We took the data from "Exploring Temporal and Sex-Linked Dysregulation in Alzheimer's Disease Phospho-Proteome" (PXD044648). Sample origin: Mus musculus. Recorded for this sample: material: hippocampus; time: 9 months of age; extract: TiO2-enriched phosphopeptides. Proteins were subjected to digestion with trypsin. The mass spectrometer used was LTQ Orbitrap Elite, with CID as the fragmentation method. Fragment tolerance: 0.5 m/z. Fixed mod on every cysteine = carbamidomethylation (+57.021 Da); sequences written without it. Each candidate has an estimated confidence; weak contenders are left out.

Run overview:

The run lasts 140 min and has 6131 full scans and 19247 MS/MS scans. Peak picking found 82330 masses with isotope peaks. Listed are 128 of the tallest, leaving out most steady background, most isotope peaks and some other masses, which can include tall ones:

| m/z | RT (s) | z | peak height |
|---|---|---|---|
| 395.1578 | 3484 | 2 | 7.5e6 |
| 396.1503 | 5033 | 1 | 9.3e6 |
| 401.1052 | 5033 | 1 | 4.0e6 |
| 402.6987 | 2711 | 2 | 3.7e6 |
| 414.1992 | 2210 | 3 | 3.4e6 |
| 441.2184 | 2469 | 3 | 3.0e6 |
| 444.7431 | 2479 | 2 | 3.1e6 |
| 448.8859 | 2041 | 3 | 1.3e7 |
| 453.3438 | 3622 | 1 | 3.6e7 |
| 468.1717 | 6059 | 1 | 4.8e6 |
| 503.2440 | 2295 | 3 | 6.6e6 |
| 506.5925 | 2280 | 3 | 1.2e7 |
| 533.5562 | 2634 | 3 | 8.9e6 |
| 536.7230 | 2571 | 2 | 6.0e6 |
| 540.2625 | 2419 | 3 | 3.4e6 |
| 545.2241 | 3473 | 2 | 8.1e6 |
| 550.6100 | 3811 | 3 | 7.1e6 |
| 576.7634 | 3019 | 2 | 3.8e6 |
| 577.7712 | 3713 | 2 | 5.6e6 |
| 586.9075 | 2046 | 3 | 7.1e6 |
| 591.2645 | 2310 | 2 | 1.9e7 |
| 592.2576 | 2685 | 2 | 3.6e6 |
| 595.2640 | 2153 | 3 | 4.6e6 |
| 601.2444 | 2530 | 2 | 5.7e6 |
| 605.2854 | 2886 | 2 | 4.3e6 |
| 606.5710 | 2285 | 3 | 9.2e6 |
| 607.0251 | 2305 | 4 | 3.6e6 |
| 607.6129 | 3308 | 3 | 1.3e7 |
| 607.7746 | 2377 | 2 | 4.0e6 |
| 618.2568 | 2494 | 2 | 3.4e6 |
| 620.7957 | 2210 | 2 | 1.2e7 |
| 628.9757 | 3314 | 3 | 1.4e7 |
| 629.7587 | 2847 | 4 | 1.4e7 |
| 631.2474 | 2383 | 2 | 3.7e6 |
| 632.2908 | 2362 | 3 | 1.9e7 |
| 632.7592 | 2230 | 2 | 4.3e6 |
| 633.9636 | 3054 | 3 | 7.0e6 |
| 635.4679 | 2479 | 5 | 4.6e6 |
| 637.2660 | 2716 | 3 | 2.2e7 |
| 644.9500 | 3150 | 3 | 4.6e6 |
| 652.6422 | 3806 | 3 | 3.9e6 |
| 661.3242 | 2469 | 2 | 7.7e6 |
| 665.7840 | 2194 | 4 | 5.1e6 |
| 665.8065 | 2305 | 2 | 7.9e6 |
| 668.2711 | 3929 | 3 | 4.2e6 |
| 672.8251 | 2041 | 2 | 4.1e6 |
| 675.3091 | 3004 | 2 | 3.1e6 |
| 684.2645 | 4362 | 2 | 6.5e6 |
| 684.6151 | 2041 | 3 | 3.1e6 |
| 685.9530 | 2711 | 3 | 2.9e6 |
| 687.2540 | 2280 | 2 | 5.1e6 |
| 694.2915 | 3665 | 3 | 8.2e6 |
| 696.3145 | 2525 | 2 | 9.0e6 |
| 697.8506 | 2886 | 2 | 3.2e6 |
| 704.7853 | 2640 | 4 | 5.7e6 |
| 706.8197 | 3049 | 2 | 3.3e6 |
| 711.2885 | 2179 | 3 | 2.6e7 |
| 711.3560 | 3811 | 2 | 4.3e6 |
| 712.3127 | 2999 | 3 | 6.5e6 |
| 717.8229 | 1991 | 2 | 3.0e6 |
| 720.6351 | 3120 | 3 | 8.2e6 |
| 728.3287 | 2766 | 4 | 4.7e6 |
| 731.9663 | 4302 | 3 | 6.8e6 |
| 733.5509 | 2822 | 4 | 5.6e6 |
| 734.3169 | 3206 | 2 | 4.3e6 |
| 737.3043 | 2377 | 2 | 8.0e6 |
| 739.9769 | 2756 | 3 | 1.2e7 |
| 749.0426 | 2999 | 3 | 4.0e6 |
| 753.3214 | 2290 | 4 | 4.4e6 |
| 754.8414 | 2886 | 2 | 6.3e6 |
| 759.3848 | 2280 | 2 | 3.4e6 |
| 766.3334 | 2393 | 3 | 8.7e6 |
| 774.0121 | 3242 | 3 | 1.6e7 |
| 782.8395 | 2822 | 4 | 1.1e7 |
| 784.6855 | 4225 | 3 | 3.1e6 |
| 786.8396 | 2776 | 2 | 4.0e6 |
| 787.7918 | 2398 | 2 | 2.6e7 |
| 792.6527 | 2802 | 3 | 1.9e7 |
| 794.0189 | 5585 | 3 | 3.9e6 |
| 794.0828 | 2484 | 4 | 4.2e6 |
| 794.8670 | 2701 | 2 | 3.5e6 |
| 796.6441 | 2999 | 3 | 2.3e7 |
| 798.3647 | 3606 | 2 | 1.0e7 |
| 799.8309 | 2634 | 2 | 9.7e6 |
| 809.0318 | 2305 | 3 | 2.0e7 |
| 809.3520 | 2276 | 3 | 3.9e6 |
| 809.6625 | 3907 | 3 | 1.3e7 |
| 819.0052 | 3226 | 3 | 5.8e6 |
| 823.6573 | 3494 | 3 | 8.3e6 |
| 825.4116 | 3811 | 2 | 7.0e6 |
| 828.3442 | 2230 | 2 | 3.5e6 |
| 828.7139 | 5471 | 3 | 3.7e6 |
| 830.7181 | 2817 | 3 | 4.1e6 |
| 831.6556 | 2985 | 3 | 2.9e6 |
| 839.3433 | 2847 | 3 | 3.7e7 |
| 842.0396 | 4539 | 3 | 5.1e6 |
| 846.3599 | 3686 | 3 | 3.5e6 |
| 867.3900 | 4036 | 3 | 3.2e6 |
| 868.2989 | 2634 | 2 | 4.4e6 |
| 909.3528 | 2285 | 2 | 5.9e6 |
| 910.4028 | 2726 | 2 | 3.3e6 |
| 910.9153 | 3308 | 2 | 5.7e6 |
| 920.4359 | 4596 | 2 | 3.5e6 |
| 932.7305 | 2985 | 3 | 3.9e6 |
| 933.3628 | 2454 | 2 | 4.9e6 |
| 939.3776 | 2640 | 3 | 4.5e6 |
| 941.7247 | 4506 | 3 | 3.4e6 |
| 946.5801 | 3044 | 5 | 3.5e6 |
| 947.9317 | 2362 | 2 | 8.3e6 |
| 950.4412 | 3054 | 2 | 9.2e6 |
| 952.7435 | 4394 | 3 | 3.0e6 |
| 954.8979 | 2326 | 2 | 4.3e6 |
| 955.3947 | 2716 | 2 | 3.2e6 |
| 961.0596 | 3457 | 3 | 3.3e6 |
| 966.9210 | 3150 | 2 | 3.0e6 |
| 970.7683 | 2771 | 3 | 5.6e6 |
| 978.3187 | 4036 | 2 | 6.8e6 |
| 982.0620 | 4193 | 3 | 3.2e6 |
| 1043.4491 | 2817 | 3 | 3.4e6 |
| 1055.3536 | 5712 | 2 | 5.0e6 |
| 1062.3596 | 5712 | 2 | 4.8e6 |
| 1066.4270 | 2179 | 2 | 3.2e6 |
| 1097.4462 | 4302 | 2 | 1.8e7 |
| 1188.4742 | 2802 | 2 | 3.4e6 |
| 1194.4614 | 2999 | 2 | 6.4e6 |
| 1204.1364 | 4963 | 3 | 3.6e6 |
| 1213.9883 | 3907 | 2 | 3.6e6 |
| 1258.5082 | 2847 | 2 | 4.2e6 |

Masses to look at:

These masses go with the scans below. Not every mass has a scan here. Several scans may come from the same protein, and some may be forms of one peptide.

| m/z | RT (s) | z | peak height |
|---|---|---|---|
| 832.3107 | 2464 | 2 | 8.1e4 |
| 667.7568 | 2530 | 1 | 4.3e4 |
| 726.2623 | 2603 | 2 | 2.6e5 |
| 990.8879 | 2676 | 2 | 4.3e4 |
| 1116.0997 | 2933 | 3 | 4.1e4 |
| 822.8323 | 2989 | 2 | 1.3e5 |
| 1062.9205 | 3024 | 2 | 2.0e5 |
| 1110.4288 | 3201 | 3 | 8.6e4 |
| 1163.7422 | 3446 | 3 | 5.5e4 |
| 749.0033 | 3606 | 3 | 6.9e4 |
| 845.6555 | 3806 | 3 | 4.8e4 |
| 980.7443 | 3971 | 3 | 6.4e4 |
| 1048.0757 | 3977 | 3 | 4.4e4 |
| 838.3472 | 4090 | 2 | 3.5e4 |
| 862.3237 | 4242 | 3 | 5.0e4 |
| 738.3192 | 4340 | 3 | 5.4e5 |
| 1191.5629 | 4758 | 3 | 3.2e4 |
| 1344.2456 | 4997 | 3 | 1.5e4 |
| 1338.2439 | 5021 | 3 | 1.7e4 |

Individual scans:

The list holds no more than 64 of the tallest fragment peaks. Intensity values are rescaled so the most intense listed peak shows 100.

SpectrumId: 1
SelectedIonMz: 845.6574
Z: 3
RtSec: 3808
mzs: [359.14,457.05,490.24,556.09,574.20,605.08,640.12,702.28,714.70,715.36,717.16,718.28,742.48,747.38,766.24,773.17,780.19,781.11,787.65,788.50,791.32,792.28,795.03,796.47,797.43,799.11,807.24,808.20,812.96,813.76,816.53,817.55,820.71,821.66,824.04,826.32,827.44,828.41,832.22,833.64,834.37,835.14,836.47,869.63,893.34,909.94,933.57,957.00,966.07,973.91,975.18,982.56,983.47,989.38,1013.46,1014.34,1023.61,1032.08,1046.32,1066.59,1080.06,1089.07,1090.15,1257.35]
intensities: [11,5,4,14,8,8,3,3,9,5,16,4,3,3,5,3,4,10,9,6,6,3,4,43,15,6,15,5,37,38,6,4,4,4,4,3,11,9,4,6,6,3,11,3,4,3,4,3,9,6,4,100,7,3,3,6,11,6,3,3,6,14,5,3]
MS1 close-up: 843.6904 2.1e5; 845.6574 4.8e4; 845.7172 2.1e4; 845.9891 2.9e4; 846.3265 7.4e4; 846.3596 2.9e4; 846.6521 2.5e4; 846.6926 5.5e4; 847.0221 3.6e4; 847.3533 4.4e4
Identified fragments:
- 359.14: y3 +PSR
- 490.24: y4 +M
- 791.32: y6 +WD
- 1013.46: b9
- 1257.35: b11 +DE
- 966.07: b16^2
- 1023.61: b17^2 +D
- 1089.07: b18^2 +M
- 780.19: b7-NH3
- 556.09: b10-H2O^2 or b10-NH3^2
- 812.96: parent-H3PO4^3
- 792.28: y6 M+1
Top candidate: S[Phospho]VDTSVQTDDEDQDEWDMPSR (prob. 0.45); SVDTS[Phospho]VQTDDEDQDEWDMPSR (prob. 0.30); SVDT[Phospho]SVQTDDEDQDEWDMPSR (prob. 0.10); SVDTSVQT[Phospho]DDEDQDEWDMPSR (prob. 0.05)
The fragments leave the site open.
From: Protein piccolo (Pclo, Q9QYX7)

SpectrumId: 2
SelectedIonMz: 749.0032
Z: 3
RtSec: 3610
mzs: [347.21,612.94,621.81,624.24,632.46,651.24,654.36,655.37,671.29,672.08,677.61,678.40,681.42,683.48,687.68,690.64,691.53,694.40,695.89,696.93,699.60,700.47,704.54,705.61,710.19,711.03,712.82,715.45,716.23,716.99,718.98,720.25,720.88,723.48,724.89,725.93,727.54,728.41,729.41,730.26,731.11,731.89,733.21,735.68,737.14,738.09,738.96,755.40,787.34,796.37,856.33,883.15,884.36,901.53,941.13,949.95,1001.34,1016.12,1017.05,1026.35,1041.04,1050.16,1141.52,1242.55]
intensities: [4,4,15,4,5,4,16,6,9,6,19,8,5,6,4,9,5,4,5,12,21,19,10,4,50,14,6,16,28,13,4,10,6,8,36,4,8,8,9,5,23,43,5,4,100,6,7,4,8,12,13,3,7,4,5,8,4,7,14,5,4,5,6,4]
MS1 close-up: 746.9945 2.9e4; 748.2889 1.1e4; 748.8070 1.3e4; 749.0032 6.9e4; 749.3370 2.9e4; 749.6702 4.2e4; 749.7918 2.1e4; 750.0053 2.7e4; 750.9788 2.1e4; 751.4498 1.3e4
Identified fragments:
- 347.21: y3 +SIK
- 654.36: y6 +PPI
- 755.40: y7 +T
- 681.42: b13^2
- 949.95: b18^2
- 621.81: b12-H2O^2
- 632.46: b13-H3PO4^2
- 696.93: b14-H3PO4^2
- 737.14: b14-H2O^2 or b14-NH3^2
- 655.37: y6 M+1
Top candidate: KAGS[Phospho]DGDIM[Oxidation]DSSTETPPISIK (prob. 0.40); KAGSDGDIM[Oxidation]DS[Phospho]STETPPISIK (prob. 0.25); KAGSDGDIM[Oxidation]DSS[Phospho]TETPPISIK (prob. 0.15); KAGSDGDIM[Oxidation]DSST[Phospho]ETPPISIK (prob. 0.05)
The fragments leave the site open.
From: Capping protein, Arp2/3 and myosin-I linker protein 2 (Carmil2, Q3V3V9)

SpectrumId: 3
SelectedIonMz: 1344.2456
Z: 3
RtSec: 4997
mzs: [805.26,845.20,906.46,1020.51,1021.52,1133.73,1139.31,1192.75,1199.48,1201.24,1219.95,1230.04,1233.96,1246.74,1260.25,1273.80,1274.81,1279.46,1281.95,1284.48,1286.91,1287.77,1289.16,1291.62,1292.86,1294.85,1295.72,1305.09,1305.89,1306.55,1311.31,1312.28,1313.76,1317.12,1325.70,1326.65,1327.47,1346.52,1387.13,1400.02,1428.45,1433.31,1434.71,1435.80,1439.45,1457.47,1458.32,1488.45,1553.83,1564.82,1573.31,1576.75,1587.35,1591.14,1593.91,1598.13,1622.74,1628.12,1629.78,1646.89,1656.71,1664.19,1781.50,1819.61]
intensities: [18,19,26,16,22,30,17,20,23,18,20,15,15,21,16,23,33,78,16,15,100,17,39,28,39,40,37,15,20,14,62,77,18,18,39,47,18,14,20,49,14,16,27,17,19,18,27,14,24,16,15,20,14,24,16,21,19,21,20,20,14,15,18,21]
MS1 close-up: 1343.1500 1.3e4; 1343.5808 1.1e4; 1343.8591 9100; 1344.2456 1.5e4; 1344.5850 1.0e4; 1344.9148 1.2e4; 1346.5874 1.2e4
Identified fragments:
- 805.26: y7
- 906.46: y8 +T
- 1020.51: y9 +N
- 1133.73: y10 +L
- 1434.71: y13 +SDV
- 1622.74: y15 +ST
- 1286.91: y24^2
- 1387.13: y26^2 +SN
- 1628.12: y31^2
- 845.20: b7
- 1457.47: b13
- 1139.31: b21^2
- 1289.16: b24-H2O^2
- 1292.86: b25-H3PO4^2
- 1400.02: b27-H3PO4^2
- 1439.45: b13-H2O or b27-H2O^2
- 1311.31: parent-H3PO4^3
- 1435.80: y13 M+1
Top candidate: KSM[Oxidation]S[Phospho]EDAGPQESNPSADDFTSESTSDVLNTSLETVTR via the M+2 peak (prob. 0.35); KS[Phospho]M[Oxidation]SEDAGPQESNPSADDFTSESTSDVLNTSLETVTR via the M+2 peak (prob. 0.35); anything else (prob. 0.30)
The fragments leave the site open.
From: Late secretory pathway protein AVL9 homolog (Avl9, Q80U56), if the peptide is right

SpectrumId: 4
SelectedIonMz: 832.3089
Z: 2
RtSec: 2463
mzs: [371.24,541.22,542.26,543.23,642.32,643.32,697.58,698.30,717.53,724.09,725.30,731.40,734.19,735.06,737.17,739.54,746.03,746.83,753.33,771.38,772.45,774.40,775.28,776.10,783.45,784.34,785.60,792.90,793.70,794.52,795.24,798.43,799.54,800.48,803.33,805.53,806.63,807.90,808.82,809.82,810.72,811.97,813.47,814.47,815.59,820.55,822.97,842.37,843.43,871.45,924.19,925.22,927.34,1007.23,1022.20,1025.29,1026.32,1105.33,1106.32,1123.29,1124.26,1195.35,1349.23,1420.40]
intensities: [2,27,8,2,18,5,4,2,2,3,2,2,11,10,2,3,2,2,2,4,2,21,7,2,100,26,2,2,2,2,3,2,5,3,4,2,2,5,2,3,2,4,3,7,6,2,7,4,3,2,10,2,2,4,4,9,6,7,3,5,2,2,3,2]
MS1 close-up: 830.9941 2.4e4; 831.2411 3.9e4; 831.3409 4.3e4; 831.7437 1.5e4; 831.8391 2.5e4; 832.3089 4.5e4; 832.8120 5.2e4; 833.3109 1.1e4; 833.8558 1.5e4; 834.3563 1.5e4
Identified fragments:
- 541.22: y5
- 642.32: y6 +T
- 771.38: y7 +E
- 842.37: y8 +A
- 1022.20: b9
- 1123.29: b10 +T
- 1420.40: b13 +PEA
- 753.33: y7-H2O
- 371.24: b4-H3PO4
- 724.09: b7-H3PO4
- 795.24: b8-H3PO4
- 924.19: b9-H3PO4
- 1025.29: b10-H3PO4
- 1105.33: b10-H2O
- 783.45: parent-H3PO4^2
- 542.26: y5 M+1
- 643.32: y6 M+1
- 772.45: y7 M+1
- 925.22: b9-H3PO4 M+1
- 1026.32: b10-H3PO4 M+1
- 1106.32: b10-H2O M+1
- 1124.26: b10 M+1
Top candidate: TAS[Phospho]EGS[Phospho]EAETPEAPK (prob. 0.85); T[Phospho]ASEGS[Phospho]EAETPEAPK (prob. 0.15)
The fragments leave the site open.
From: La-related protein 7 (Larp7, Q05CL8)

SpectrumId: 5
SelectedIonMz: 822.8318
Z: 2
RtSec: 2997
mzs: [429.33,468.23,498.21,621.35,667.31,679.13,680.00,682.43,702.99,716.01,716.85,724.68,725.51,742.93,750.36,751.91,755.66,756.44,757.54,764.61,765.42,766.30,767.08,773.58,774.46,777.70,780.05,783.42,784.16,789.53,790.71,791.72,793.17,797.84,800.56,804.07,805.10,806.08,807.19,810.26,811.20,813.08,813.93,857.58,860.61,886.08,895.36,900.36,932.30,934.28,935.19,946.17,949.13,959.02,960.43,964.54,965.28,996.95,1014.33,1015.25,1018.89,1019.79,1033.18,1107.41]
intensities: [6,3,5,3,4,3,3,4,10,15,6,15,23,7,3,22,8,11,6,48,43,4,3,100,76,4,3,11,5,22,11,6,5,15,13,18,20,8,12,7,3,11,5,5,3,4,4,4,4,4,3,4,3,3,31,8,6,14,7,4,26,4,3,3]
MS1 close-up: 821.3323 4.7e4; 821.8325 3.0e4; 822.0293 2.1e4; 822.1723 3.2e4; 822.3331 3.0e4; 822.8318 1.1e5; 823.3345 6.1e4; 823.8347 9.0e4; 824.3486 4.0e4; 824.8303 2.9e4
Identified fragments:
- 468.23: y4
- 750.36: y6 +S[Phospho]D
- 498.21: b4
- 895.36: b7 +T[Phospho]TD
- 756.44: y12-H2O^2
- 682.43: b6-H3PO4
- 964.54: b8-H3PO4
- 773.58: parent-H3PO4^2
Top candidate: DRLIT[Phospho]TDS[Phospho]DGTYK (prob. 0.75); DRLITT[Phospho]DS[Phospho]DGTYK (prob. 0.20)
The fragments leave the site open.
From: UPF0606 protein KIAA1549 (Kiaa1549, Q68FD9)

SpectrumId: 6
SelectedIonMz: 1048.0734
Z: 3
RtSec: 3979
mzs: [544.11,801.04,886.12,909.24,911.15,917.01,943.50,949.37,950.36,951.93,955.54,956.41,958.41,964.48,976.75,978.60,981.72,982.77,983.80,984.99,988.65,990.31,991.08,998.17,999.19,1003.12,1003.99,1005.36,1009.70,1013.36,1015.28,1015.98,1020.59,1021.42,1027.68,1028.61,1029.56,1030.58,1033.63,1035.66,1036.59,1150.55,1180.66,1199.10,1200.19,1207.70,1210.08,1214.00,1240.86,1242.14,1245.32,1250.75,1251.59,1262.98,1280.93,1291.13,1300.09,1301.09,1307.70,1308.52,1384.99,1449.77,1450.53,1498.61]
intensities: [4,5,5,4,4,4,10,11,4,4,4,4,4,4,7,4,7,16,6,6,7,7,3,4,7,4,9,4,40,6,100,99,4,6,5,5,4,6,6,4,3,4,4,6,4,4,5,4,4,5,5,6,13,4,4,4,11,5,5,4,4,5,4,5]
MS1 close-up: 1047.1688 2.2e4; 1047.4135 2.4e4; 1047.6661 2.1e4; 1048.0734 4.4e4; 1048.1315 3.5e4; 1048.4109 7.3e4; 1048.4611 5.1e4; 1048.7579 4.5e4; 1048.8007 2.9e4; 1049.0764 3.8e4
Identified fragments:
- 1013.36: y17^2
- 1199.10: y20^2 +EEI
- 1300.09: y22^2 +SD
- 544.11: b4
- 1262.98: b21^2
- 964.48: y17-H3PO4^2
- 1307.70: y23-H3PO4^2
- 1214.00: b21-H3PO4^2
- 1449.77: b25-H3PO4^2
- 1015.28: parent-H3PO4^3
Top candidate: [Acetyl]-MEQLSDEEIDHGAEEDS[Phospho]DKEDQDLDK (prob. 0.90)
From: Ras association (RalGDS/AF-6) and pleckstrin homology domains 1 (Raph1, F2Z3U3)

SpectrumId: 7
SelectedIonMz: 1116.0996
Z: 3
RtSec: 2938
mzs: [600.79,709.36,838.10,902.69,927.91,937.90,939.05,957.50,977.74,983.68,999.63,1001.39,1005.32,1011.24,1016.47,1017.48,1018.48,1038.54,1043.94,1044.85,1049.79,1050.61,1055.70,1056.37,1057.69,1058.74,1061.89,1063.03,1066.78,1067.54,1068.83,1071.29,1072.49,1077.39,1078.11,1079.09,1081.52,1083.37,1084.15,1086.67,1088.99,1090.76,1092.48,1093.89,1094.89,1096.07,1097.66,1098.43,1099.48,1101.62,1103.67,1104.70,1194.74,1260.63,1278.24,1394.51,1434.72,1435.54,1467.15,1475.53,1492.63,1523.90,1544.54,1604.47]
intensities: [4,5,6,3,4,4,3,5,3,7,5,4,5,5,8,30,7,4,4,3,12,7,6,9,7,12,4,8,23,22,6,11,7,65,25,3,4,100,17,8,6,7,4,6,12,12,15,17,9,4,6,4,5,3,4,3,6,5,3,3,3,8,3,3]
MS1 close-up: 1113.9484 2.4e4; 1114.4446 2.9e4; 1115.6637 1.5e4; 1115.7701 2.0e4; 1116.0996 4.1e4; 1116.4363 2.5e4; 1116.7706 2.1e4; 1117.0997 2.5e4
Identified fragments:
- 838.10: y15^2
- 957.50: b9
- 1093.89: b20^2
- 1260.63: y23-H3PO4^2
- 1017.48: y28-H3PO4^3
- 1049.79: y28^3 or y29-H3PO4^3
- 1083.37: parent-H3PO4^3
Top candidate: TPTPLM[Oxidation]ANDS[Phospho]TETSEAGEEEEDHEGDSENK via the M+1 peak (prob. 0.30); TPTPLM[Oxidation]ANDSTETS[Phospho]EAGEEEEDHEGDSENK via the M+1 peak (prob. 0.15); TPTPLM[Oxidation]ANDST[Phospho]ETSEAGEEEEDHEGDSENK via the M+1 peak (prob. 0.10); TPTPLM[Oxidation]ANDSTET[Phospho]SEAGEEEEDHEGDSENK via the M+1 peak (prob. 0.05); anything else (prob. 0.40)
The fragments leave the site open.
From: Synaptic vesicle membrane protein VAT-1 homolog-like (Vat1l, Q80TB8), if the peptide is right

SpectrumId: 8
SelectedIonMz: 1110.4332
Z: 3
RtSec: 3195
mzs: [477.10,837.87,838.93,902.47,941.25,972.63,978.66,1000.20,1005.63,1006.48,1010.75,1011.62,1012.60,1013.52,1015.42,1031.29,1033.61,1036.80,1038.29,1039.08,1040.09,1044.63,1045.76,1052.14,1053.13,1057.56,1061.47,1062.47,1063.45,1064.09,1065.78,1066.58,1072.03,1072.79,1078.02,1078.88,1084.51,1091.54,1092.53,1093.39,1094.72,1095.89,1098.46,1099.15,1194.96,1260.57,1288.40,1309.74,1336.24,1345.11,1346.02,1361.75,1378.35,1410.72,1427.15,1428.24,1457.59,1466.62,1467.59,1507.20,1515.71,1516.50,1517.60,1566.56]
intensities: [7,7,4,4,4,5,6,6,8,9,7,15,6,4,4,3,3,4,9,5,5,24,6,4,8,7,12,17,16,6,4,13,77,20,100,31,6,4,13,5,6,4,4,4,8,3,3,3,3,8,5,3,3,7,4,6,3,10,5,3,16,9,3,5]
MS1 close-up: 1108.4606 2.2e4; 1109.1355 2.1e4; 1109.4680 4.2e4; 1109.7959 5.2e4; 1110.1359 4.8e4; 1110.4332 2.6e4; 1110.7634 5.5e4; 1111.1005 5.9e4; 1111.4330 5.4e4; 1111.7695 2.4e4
Identified fragments:
- 477.10: y4
- 1288.40: y11
- 837.87: y15^2
- 902.47: y16^2 +E
- 1194.96: y21^2
- 1309.74: y23^2 +ND
- 1345.11: y24^2 +A
- 1410.72: y25^2 +M
- 1515.71: y27^2 +PL
- 1044.63: y28^3 +T
- 1427.15: b26^2
- 1260.57: y23-H3PO4^2
- 1361.75: y25-H3PO4^2
- 1466.62: y27-H3PO4^2
- 1378.35: b26-H3PO4^2
- 1078.02: parent-H3PO4^3
Top candidate: TPTPLMANDS[Phospho]TETSEAGEEEEDHEGDSENK (prob. 0.30); TPTPLMANDSTETS[Phospho]EAGEEEEDHEGDSENK (prob. 0.30); TPTPLMANDSTET[Phospho]SEAGEEEEDHEGDSENK (prob. 0.20); TPTPLMANDST[Phospho]ETSEAGEEEEDHEGDSENK (prob. 0.10)
The fragments leave the site open.
From: Synaptic vesicle membrane protein VAT-1 homolog-like (Vat1l, Q80TB8)

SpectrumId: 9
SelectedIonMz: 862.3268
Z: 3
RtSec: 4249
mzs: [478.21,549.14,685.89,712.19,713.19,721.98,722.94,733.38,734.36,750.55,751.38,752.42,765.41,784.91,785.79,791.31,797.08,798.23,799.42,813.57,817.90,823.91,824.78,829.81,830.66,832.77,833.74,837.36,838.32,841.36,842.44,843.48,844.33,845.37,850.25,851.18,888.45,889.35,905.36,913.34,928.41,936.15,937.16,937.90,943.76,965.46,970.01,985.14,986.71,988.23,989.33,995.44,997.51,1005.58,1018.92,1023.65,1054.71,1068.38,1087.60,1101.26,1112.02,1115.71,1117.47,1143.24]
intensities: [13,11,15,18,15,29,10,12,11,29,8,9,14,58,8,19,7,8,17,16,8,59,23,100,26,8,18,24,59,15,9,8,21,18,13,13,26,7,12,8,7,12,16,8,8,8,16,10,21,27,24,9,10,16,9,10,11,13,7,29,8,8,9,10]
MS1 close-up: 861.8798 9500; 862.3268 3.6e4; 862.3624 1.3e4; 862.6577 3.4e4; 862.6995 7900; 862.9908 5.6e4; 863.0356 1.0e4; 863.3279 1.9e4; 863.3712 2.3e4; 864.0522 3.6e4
Identified fragments:
- 478.21: y4
- 549.14: y5 +A
- 712.19: y6 +Y
- 841.36: y7 +E
- 988.23: y8 +F
- 1117.47: y9 +E
- 721.98: y12^2 +PDL
- 765.41: y13^2 +S
- 913.34: y15^2 +S[Phospho]E
- 1023.65: y17^2 +GY
- 1143.24: b9
- 799.42: b13^2
- 1018.92: b16^2 +FEY
- 1054.71: b17^2 +A
- 1112.02: b18^2 +D
- 685.89: b12-H3PO4^2
- 750.55: b13-H3PO4^2
- 823.91: b14-H3PO4^2
- 888.45: b15-H3PO4^2
- 928.41: b15-H2O^2
- 970.01: b16-H3PO4^2
- 1005.58: b17-H3PO4^2
- 829.81: parent-H3PO4^3
- 842.44: y7 M+1
Top candidate: KDS[Phospho]EGYS[Phospho]ESPDLEFEYADTDK (prob. 0.35); KDS[Phospho]EGYSES[Phospho]PDLEFEYADTDK (prob. 0.30); KDSEGYS[Phospho]ES[Phospho]PDLEFEYADTDK (prob. 0.10); KDSEGY[Phospho]S[Phospho]ESPDLEFEYADTDK (prob. 0.10); anything else (prob. 0.15)
The fragments leave the site open.
From: Striatin-interacting protein 1 (Strip1, Q8C079)

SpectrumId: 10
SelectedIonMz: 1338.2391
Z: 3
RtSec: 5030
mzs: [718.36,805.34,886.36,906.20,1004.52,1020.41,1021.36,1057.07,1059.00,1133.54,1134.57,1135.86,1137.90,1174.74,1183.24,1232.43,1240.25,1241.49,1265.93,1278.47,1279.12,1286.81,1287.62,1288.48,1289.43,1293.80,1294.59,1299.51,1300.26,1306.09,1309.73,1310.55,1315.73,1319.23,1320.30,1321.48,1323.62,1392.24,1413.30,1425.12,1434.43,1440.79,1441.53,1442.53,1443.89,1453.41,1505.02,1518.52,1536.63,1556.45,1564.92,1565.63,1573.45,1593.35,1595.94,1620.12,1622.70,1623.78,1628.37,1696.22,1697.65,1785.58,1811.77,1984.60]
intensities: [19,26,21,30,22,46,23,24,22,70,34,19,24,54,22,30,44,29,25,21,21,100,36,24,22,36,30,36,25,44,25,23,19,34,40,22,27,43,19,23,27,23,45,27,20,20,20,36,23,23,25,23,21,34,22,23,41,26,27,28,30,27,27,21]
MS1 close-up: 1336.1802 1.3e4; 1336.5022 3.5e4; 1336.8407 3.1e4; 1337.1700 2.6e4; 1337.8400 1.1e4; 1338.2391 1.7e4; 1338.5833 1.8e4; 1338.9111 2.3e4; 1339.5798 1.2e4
Identified fragments:
- 718.36: y6
- 805.34: y7 +S
- 1020.41: y9 +NT
- 1133.54: y10 +L
- 1232.43: y11 +V
- 1434.43: y13 +SD
- 1622.70: y15 +ST
- 1286.81: y24^2
- 1628.37: y31^2
- 886.36: b8
- 1240.25: b11 +PQE
- 1441.53: b13 +SN
- 1440.79: b27^2
- 1505.02: b29-H3PO4^2
- 906.20: y8 or b17^2
- 1021.36: y9 M+1
- 1134.57: y10 M+1
- 1442.53: b13 M+1
- 1623.78: y15 M+1
Top candidate: KSMS[Phospho]EDAGPQESNPSADDFTSESTSDVLNTSLETVTR (prob. 0.40); KS[Phospho]MSEDAGPQESNPSADDFTSESTSDVLNTSLETVTR (prob. 0.40); anything else (prob. 0.20)
The fragments leave the site open.
From: Late secretory pathway protein AVL9 homolog (Avl9, Q80U56), if the peptide is right

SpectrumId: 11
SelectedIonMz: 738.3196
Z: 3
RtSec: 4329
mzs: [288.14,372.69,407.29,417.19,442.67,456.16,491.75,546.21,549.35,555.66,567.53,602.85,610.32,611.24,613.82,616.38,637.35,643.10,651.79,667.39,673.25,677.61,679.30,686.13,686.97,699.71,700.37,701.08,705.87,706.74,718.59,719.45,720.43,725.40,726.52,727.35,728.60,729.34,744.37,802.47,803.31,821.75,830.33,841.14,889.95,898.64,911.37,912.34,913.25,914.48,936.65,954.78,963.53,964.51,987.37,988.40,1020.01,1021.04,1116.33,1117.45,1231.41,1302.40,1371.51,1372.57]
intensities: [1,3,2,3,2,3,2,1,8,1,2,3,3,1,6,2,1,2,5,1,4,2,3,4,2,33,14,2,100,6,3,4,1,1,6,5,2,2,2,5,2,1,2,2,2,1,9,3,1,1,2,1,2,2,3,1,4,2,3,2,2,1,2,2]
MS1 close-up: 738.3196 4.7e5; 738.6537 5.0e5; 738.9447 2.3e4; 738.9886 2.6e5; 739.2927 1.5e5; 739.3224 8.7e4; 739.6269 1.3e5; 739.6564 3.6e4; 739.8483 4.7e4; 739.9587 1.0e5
Identified fragments:
- 417.19: y3 +ELR
- 372.69: y6^2 +PTE
- 911.37: y7 +S[Phospho]
- 456.16: y7^2
- 491.75: y8^2 +A
- 549.35: y9^2 +D
- 613.82: y10^2 +E
- 802.47: y13^2 +S[Phospho]PI
- 610.32: b6
- 987.37: b9 +S[Phospho]PI
- 1116.33: b10 +E
- 616.38: b11^2 +D
- 651.79: b12^2 +A
- 963.53: b17^2
- 1020.01: b18^2 +L
- 407.29: y7-H3PO4^2
- 679.30: b7-H3PO4
- 602.85: b12-H3PO4^2
- 1371.51: b13-H3PO4
- 686.13: b13-H3PO4^2
- 705.87: parent-H3PO4^3
- 611.24: b6 M+1
- 912.34: y7 M+1
- 988.40: b9 M+1
- 1117.45: b10 M+1
- 1372.57: b13-H3PO4 M+1
Top candidate: TPPSNLS[Phospho]PIEDAS[Phospho]PTEELR (prob. 0.90); T[Phospho]PPSNLSPIEDAS[Phospho]PTEELR (prob. 0.05)
The fragments leave the site open.
From: Protein piccolo (Pclo, Q9QYX7) (or a close relative)

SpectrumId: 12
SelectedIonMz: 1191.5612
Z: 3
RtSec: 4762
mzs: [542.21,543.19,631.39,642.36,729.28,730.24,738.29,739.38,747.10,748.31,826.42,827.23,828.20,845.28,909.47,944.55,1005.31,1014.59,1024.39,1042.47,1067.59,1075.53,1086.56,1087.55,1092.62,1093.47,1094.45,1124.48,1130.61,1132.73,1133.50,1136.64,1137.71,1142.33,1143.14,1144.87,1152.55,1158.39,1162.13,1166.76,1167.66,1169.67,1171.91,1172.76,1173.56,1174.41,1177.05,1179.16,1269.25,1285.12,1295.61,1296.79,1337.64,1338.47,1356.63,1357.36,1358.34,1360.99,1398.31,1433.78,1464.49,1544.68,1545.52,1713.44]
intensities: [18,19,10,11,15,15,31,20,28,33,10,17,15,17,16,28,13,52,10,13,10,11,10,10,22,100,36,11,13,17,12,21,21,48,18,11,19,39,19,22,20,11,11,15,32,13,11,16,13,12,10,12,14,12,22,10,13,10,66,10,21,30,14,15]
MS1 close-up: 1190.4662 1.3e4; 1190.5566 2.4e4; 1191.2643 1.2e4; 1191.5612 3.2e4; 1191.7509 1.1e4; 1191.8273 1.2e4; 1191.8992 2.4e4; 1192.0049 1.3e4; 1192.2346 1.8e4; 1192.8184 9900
Identified fragments: no ion series assigned
Top candidate: not identified

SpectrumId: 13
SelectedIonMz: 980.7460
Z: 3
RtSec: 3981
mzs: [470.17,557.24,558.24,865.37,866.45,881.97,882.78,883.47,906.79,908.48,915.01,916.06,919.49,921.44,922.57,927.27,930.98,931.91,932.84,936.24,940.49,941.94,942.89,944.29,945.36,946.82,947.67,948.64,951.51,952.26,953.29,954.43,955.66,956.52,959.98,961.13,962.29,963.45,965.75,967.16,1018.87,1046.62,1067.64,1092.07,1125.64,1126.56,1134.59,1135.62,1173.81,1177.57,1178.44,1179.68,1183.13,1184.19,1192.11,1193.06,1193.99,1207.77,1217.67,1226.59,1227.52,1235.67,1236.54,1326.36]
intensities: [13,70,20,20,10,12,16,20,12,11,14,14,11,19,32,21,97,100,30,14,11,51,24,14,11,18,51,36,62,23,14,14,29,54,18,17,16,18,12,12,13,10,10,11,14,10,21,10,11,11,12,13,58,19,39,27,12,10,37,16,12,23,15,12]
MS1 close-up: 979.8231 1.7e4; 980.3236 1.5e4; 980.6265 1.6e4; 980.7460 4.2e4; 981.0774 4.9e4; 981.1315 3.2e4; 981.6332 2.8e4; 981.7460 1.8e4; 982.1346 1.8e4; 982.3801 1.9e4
Identified fragments:
- 557.24: y5
- 1192.11: b20^2
- 1235.67: b21^2 +S
- 921.44: b8-H2O
- 1183.13: b20-H2O^2
- 1226.59: b21-H2O^2
- 470.17: y4 or b8^2
- 1092.07: b18^2 or y19-H2O^2
- 947.67: parent-H3PO4^3
- 558.24: y5 M+1
Top candidate: DHFPIEEAEEEDTSS[Phospho]QEESISPTPR via the M+1 peak (prob. 0.20); DHFPIEEAEEEDTSSQEES[Phospho]ISPTPR via the M+1 peak (prob. 0.20); DHFPIEEAEEEDTS[Phospho]SQEESISPTPR via the M+1 peak (prob. 0.15); DHFPIEEAEEEDT[Phospho]SSQEESISPTPR via the M+1 peak (prob. 0.15); anything else (prob. 0.30)
The fragments leave the site open.
From: Protein TANC1 (Tanc1, Q0VGY8), if the peptide is right

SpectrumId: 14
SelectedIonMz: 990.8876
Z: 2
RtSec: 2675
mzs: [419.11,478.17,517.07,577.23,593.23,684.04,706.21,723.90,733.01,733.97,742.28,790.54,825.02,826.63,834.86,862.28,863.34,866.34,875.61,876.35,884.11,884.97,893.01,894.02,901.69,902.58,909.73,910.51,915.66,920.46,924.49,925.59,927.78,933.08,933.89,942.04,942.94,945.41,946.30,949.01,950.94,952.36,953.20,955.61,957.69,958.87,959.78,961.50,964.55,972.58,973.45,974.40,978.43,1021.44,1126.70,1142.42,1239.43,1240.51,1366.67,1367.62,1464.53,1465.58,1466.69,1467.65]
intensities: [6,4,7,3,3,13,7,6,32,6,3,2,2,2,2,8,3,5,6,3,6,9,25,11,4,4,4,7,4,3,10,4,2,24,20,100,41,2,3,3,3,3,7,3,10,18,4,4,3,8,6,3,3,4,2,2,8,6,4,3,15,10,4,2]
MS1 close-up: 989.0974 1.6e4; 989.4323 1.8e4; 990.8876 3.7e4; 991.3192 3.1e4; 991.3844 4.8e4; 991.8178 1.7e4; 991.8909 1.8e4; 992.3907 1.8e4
Identified fragments:
- 478.17: y4
- 593.23: y5 +D
- 862.28: y8 +PTA
- 1142.42: y10 +LS[Phospho]
- 1239.43: y11 +P
- 1464.53: y13 +PK
- 733.01: y13^2
- 517.07: b4
- 742.28: b6 +PK
- 952.36: b8 +PL
- 1366.67: y13-H3PO4
- 419.11: b4-H3PO4
- 1021.44: b9-H3PO4
- 684.04: y13-H3PO4^2 or y12^2
- 942.04: parent-H3PO4^2
- 863.34: y8 M+1
- 1240.51: y11 M+1
- 1465.58: y13 M+1
Top candidate: S[Phospho]M[Oxidation]SDPKPLS[Phospho]PTADESSR (prob. 0.65); SM[Oxidation]S[Phospho]DPKPLS[Phospho]PTADESSR (prob. 0.25)
The fragments leave the site open.
From: Protein piccolo (Pclo, Q9QYX7)

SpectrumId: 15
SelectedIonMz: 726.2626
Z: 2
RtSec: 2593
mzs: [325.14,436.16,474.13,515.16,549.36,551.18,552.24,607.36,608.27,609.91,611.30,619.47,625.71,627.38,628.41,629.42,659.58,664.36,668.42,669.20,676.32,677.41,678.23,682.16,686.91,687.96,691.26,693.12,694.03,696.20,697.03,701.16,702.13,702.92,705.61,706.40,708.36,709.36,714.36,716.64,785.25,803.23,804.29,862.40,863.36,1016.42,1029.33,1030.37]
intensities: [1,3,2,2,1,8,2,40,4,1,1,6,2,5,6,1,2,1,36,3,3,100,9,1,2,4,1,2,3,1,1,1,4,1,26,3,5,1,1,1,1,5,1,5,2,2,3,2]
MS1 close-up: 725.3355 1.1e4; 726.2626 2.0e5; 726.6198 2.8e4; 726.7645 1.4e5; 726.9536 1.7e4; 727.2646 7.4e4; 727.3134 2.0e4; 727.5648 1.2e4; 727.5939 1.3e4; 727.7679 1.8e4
Identified fragments:
- 436.16: y3 +CEK
- 551.18: y4 +D
- 862.40: y7 +PTL
- 1029.33: y8 +S[Phospho]
- 607.36: y10^2 +PS
- 325.14: b4-H3PO4
- 803.23: b8-H3PO4
- 677.41: parent-H3PO4^2
- 552.24: y4 M+1
- 804.29: b8-H3PO4 M+1
- 863.36: y7 M+1
- 1030.37: y8 M+1
Top candidate: S[Phospho]APSS[Phospho]PTLDCEK (prob. 0.95)
From: Nuclear distribution protein nudE-like 1 (Ndel1, Q9ERR1)

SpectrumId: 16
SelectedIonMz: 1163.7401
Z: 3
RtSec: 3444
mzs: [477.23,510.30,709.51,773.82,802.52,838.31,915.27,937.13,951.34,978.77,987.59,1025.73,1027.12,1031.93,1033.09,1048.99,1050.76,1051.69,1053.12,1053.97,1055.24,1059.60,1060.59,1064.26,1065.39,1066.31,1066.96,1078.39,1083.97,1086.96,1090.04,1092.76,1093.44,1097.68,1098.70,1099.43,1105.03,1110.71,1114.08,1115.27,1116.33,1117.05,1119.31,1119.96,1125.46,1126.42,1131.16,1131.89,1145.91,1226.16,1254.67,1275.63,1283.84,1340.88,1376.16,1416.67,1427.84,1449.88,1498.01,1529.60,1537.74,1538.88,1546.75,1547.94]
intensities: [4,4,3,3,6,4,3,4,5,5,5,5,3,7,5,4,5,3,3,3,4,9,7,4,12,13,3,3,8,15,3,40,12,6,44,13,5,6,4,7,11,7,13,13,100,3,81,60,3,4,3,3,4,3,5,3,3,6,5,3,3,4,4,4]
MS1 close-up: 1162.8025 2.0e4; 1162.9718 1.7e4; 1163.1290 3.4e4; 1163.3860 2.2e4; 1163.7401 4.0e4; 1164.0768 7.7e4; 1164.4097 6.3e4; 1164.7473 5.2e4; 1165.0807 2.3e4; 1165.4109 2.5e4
Identified fragments:
- 477.23: y4
- 915.27: y8
- 1546.75: y13
- 1145.91: y21-H3PO4^2
- 1117.05: b20-H3PO4^2
- 1065.39: y28-H2O^3 or y28-NH3^3
- 1131.16: parent-H3PO4^3
- 1547.94: y13 M+1
Top candidate: T[Phospho]PT[Phospho]PLMANDSTETS[Phospho]EAGEEEEDHEGDSENK (prob. 0.35); T[Phospho]PT[Phospho]PLMANDSTET[Phospho]SEAGEEEEDHEGDSENK (prob. 0.10); T[Phospho]PT[Phospho]PLMANDS[Phospho]TETSEAGEEEEDHEGDSENK (prob. 0.10); TPTPLMANDS[Phospho]T[Phospho]ETS[Phospho]EAGEEEEDHEGDSENK (prob. 0.05); anything else (prob. 0.40)
The fragments leave the site open.
From: Synaptic vesicle membrane protein VAT-1 homolog-like (Vat1l, Q80TB8), if the peptide is right

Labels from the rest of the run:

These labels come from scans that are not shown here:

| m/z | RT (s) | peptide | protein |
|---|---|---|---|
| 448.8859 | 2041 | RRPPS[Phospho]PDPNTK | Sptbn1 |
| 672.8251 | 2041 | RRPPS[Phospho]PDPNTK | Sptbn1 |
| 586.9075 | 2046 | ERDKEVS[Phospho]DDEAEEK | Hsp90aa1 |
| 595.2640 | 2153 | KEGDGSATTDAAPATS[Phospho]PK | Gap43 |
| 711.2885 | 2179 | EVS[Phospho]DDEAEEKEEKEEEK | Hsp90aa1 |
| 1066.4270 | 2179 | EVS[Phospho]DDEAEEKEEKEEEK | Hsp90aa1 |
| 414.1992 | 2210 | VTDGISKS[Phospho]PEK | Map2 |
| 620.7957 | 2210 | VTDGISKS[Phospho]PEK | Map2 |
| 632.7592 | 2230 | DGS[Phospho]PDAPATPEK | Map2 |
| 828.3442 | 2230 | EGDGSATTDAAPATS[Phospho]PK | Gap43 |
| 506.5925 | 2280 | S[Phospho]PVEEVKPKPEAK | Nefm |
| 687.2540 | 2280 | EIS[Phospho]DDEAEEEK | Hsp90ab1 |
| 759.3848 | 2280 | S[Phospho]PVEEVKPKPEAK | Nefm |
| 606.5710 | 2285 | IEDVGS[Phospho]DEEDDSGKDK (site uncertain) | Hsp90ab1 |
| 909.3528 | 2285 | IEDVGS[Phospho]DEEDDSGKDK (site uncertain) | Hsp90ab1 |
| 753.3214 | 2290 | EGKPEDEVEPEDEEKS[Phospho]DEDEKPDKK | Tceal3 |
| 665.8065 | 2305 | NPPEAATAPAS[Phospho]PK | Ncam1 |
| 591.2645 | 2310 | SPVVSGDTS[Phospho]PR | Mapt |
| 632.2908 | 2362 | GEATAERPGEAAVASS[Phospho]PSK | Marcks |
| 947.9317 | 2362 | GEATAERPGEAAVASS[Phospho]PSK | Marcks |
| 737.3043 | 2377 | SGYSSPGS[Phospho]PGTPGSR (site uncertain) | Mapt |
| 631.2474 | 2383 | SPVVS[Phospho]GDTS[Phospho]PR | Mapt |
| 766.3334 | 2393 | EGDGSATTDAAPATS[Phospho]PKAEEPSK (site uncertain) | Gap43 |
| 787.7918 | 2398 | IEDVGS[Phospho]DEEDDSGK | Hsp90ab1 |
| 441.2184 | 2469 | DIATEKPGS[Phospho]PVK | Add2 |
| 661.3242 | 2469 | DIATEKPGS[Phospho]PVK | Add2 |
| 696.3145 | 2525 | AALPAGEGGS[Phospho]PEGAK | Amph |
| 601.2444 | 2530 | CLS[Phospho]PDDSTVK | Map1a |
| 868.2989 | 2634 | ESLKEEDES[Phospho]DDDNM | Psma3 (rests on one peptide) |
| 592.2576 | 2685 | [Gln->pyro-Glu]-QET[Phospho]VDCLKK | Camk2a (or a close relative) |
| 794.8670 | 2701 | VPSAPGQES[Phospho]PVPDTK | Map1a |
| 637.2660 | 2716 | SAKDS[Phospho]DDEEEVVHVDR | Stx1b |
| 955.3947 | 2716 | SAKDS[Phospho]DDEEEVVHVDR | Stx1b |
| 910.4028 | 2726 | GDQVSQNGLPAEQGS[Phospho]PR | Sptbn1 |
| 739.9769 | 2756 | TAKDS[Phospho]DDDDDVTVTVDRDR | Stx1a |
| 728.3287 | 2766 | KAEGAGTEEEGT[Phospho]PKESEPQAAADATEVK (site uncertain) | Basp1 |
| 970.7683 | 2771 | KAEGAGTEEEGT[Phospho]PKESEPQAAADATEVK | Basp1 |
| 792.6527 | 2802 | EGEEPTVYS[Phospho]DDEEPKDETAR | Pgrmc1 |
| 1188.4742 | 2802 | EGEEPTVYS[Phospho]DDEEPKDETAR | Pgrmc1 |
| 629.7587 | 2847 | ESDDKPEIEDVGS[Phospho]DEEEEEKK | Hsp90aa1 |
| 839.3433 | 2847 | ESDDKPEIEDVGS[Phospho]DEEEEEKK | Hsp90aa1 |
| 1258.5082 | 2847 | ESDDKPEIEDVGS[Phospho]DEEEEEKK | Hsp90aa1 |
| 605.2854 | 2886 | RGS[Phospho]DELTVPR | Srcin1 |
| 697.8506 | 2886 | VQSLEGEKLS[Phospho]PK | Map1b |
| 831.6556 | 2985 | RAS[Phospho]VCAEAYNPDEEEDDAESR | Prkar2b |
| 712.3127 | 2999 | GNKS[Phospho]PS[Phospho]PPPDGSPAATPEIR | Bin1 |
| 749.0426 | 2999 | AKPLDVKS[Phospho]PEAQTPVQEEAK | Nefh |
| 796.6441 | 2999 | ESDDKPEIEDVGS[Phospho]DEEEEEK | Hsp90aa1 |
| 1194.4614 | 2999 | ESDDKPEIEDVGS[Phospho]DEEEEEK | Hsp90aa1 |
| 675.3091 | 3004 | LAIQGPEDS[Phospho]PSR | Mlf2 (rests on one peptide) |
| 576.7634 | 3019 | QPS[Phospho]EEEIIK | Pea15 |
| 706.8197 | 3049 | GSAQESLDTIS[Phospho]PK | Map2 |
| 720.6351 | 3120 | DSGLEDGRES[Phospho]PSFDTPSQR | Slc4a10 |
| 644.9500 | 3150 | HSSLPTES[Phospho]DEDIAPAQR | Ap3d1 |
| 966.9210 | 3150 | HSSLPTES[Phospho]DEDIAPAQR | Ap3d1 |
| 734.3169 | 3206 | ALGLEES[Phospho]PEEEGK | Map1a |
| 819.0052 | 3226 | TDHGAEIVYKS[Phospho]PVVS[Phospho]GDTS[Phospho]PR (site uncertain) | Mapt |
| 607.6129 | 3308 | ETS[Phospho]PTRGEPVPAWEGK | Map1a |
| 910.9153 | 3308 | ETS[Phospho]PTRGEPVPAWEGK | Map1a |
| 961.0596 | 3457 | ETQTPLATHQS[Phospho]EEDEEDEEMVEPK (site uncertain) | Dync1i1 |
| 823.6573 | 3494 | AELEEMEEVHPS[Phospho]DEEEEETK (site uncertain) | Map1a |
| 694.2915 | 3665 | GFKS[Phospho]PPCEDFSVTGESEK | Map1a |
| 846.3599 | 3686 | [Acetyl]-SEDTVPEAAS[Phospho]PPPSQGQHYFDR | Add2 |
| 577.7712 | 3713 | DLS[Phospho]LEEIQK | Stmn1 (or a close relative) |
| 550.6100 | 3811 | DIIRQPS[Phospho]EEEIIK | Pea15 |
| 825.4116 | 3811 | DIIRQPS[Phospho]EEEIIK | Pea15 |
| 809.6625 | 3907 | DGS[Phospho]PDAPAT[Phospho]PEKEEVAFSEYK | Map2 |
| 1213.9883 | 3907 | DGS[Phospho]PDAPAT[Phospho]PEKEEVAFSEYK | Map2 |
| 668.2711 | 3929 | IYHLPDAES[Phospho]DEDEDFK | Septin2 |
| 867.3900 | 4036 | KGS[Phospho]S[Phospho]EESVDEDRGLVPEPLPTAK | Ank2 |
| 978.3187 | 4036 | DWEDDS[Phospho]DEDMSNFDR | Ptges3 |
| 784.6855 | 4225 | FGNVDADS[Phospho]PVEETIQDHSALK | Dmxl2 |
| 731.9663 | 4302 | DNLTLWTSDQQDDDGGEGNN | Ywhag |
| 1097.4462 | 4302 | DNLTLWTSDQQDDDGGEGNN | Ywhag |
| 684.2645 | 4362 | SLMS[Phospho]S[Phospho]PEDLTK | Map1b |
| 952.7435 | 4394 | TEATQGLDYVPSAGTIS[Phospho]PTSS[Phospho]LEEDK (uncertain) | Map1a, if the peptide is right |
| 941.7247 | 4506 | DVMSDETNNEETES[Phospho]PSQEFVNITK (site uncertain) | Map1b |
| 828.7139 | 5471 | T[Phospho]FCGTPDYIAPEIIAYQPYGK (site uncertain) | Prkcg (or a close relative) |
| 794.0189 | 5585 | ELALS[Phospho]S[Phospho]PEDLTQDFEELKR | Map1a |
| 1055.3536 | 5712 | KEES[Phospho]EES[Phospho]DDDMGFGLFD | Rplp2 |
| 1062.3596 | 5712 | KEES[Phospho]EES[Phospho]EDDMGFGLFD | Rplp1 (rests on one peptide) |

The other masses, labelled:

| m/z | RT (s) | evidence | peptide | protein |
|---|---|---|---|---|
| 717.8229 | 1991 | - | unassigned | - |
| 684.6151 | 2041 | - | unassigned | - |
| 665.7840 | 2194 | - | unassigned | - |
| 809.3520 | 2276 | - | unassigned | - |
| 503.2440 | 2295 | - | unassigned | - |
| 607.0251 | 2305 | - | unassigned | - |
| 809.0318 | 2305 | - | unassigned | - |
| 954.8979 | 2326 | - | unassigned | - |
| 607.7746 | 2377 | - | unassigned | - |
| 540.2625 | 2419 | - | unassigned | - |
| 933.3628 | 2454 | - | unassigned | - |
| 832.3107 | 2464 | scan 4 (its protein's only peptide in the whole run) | TAS[Phospho]EGS[Phospho]EAETPEAPK (site uncertain) | Larp7 (rests on one peptide) |
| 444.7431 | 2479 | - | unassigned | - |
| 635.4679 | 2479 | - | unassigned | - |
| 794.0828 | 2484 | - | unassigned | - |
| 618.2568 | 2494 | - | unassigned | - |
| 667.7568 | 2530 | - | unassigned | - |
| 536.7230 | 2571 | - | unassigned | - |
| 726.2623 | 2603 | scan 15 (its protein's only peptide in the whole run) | S[Phospho]APSS[Phospho]PTLDCEK | Ndel1 (rests on one peptide) |
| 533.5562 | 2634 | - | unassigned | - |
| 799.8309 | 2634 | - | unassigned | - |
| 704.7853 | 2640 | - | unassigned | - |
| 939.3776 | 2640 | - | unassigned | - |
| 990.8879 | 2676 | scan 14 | S[Phospho]M[Oxidation]SDPKPLS[Phospho]PTADESSR (site uncertain) | Pclo |
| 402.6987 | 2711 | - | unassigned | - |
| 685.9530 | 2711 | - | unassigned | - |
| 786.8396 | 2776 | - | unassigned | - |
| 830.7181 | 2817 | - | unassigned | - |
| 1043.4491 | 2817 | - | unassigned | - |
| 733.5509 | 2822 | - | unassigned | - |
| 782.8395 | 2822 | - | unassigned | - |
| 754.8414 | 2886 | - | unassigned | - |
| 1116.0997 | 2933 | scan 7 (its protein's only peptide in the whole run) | TPTPLM[Oxidation]ANDS[Phospho]TETSEAGEEEEDHEGDSENK via the M+1 peak (only a guess) | Vat1l, if the peptide is right (rests on one peptide) |
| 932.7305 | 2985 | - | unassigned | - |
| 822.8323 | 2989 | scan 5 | DRLIT[Phospho]TDS[Phospho]DGTYK (site uncertain) | Kiaa1549 |
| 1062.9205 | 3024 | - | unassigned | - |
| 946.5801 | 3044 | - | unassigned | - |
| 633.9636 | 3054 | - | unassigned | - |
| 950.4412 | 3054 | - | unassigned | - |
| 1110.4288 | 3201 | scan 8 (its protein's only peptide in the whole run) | TPTPLMANDS[Phospho]TETSEAGEEEEDHEGDSENK (site uncertain) | Vat1l (rests on one peptide) |
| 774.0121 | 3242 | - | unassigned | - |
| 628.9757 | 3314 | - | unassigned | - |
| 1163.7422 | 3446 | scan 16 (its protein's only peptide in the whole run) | T[Phospho]PT[Phospho]PLMANDSTETS[Phospho]EAGEEEEDHEGDSENK (only a guess) | Vat1l, if the peptide is right (rests on one peptide) |
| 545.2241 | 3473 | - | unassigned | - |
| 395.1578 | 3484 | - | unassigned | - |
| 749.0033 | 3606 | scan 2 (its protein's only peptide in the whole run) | KAGS[Phospho]DGDIM[Oxidation]DSSTETPPISIK (site uncertain) | Carmil2 (rests on one peptide) |
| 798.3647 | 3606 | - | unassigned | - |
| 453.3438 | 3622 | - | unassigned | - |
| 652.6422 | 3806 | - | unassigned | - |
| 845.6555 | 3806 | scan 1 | S[Phospho]VDTSVQTDDEDQDEWDMPSR (site uncertain) | Pclo |
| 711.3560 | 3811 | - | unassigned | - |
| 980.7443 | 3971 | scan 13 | DHFPIEEAEEEDTSS[Phospho]QEESISPTPR via the M+1 peak (only a guess) | Tanc1, if the peptide is right |
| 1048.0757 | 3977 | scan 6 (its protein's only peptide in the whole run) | [Acetyl]-MEQLSDEEIDHGAEEDS[Phospho]DKEDQDLDK | Raph1 (rests on one peptide) |
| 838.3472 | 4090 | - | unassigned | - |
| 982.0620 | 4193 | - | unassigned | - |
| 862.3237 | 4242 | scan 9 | KDS[Phospho]EGYS[Phospho]ESPDLEFEYADTDK (site uncertain) | Strip1 |
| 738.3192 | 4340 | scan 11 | TPPSNLS[Phospho]PIEDAS[Phospho]PTEELR (site uncertain) | Pclo (or a close relative) |
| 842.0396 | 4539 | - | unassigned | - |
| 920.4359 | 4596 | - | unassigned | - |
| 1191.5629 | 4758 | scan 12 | unassigned | - |
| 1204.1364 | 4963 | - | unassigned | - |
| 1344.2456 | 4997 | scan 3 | KSM[Oxidation]S[Phospho]EDAGPQESNPSADDFTSESTSDVLNTSLETVTR via the M+2 peak (only a guess) | Avl9, if the peptide is right |
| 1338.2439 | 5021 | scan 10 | KSMS[Phospho]EDAGPQESNPSADDFTSESTSDVLNTSLETVTR (only a guess) | Avl9, if the peptide is right |
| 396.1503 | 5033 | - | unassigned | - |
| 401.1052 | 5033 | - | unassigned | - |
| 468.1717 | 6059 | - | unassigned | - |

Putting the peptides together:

- Scans 1, 11 and 14: 3 peptides of Protein piccolo (Pclo, Q9QYX7). These scans cover residues 1760-1778, 3396-3416 and 3608-3624 of its 5068 residues. 1 of the peptides could also come from a close relative.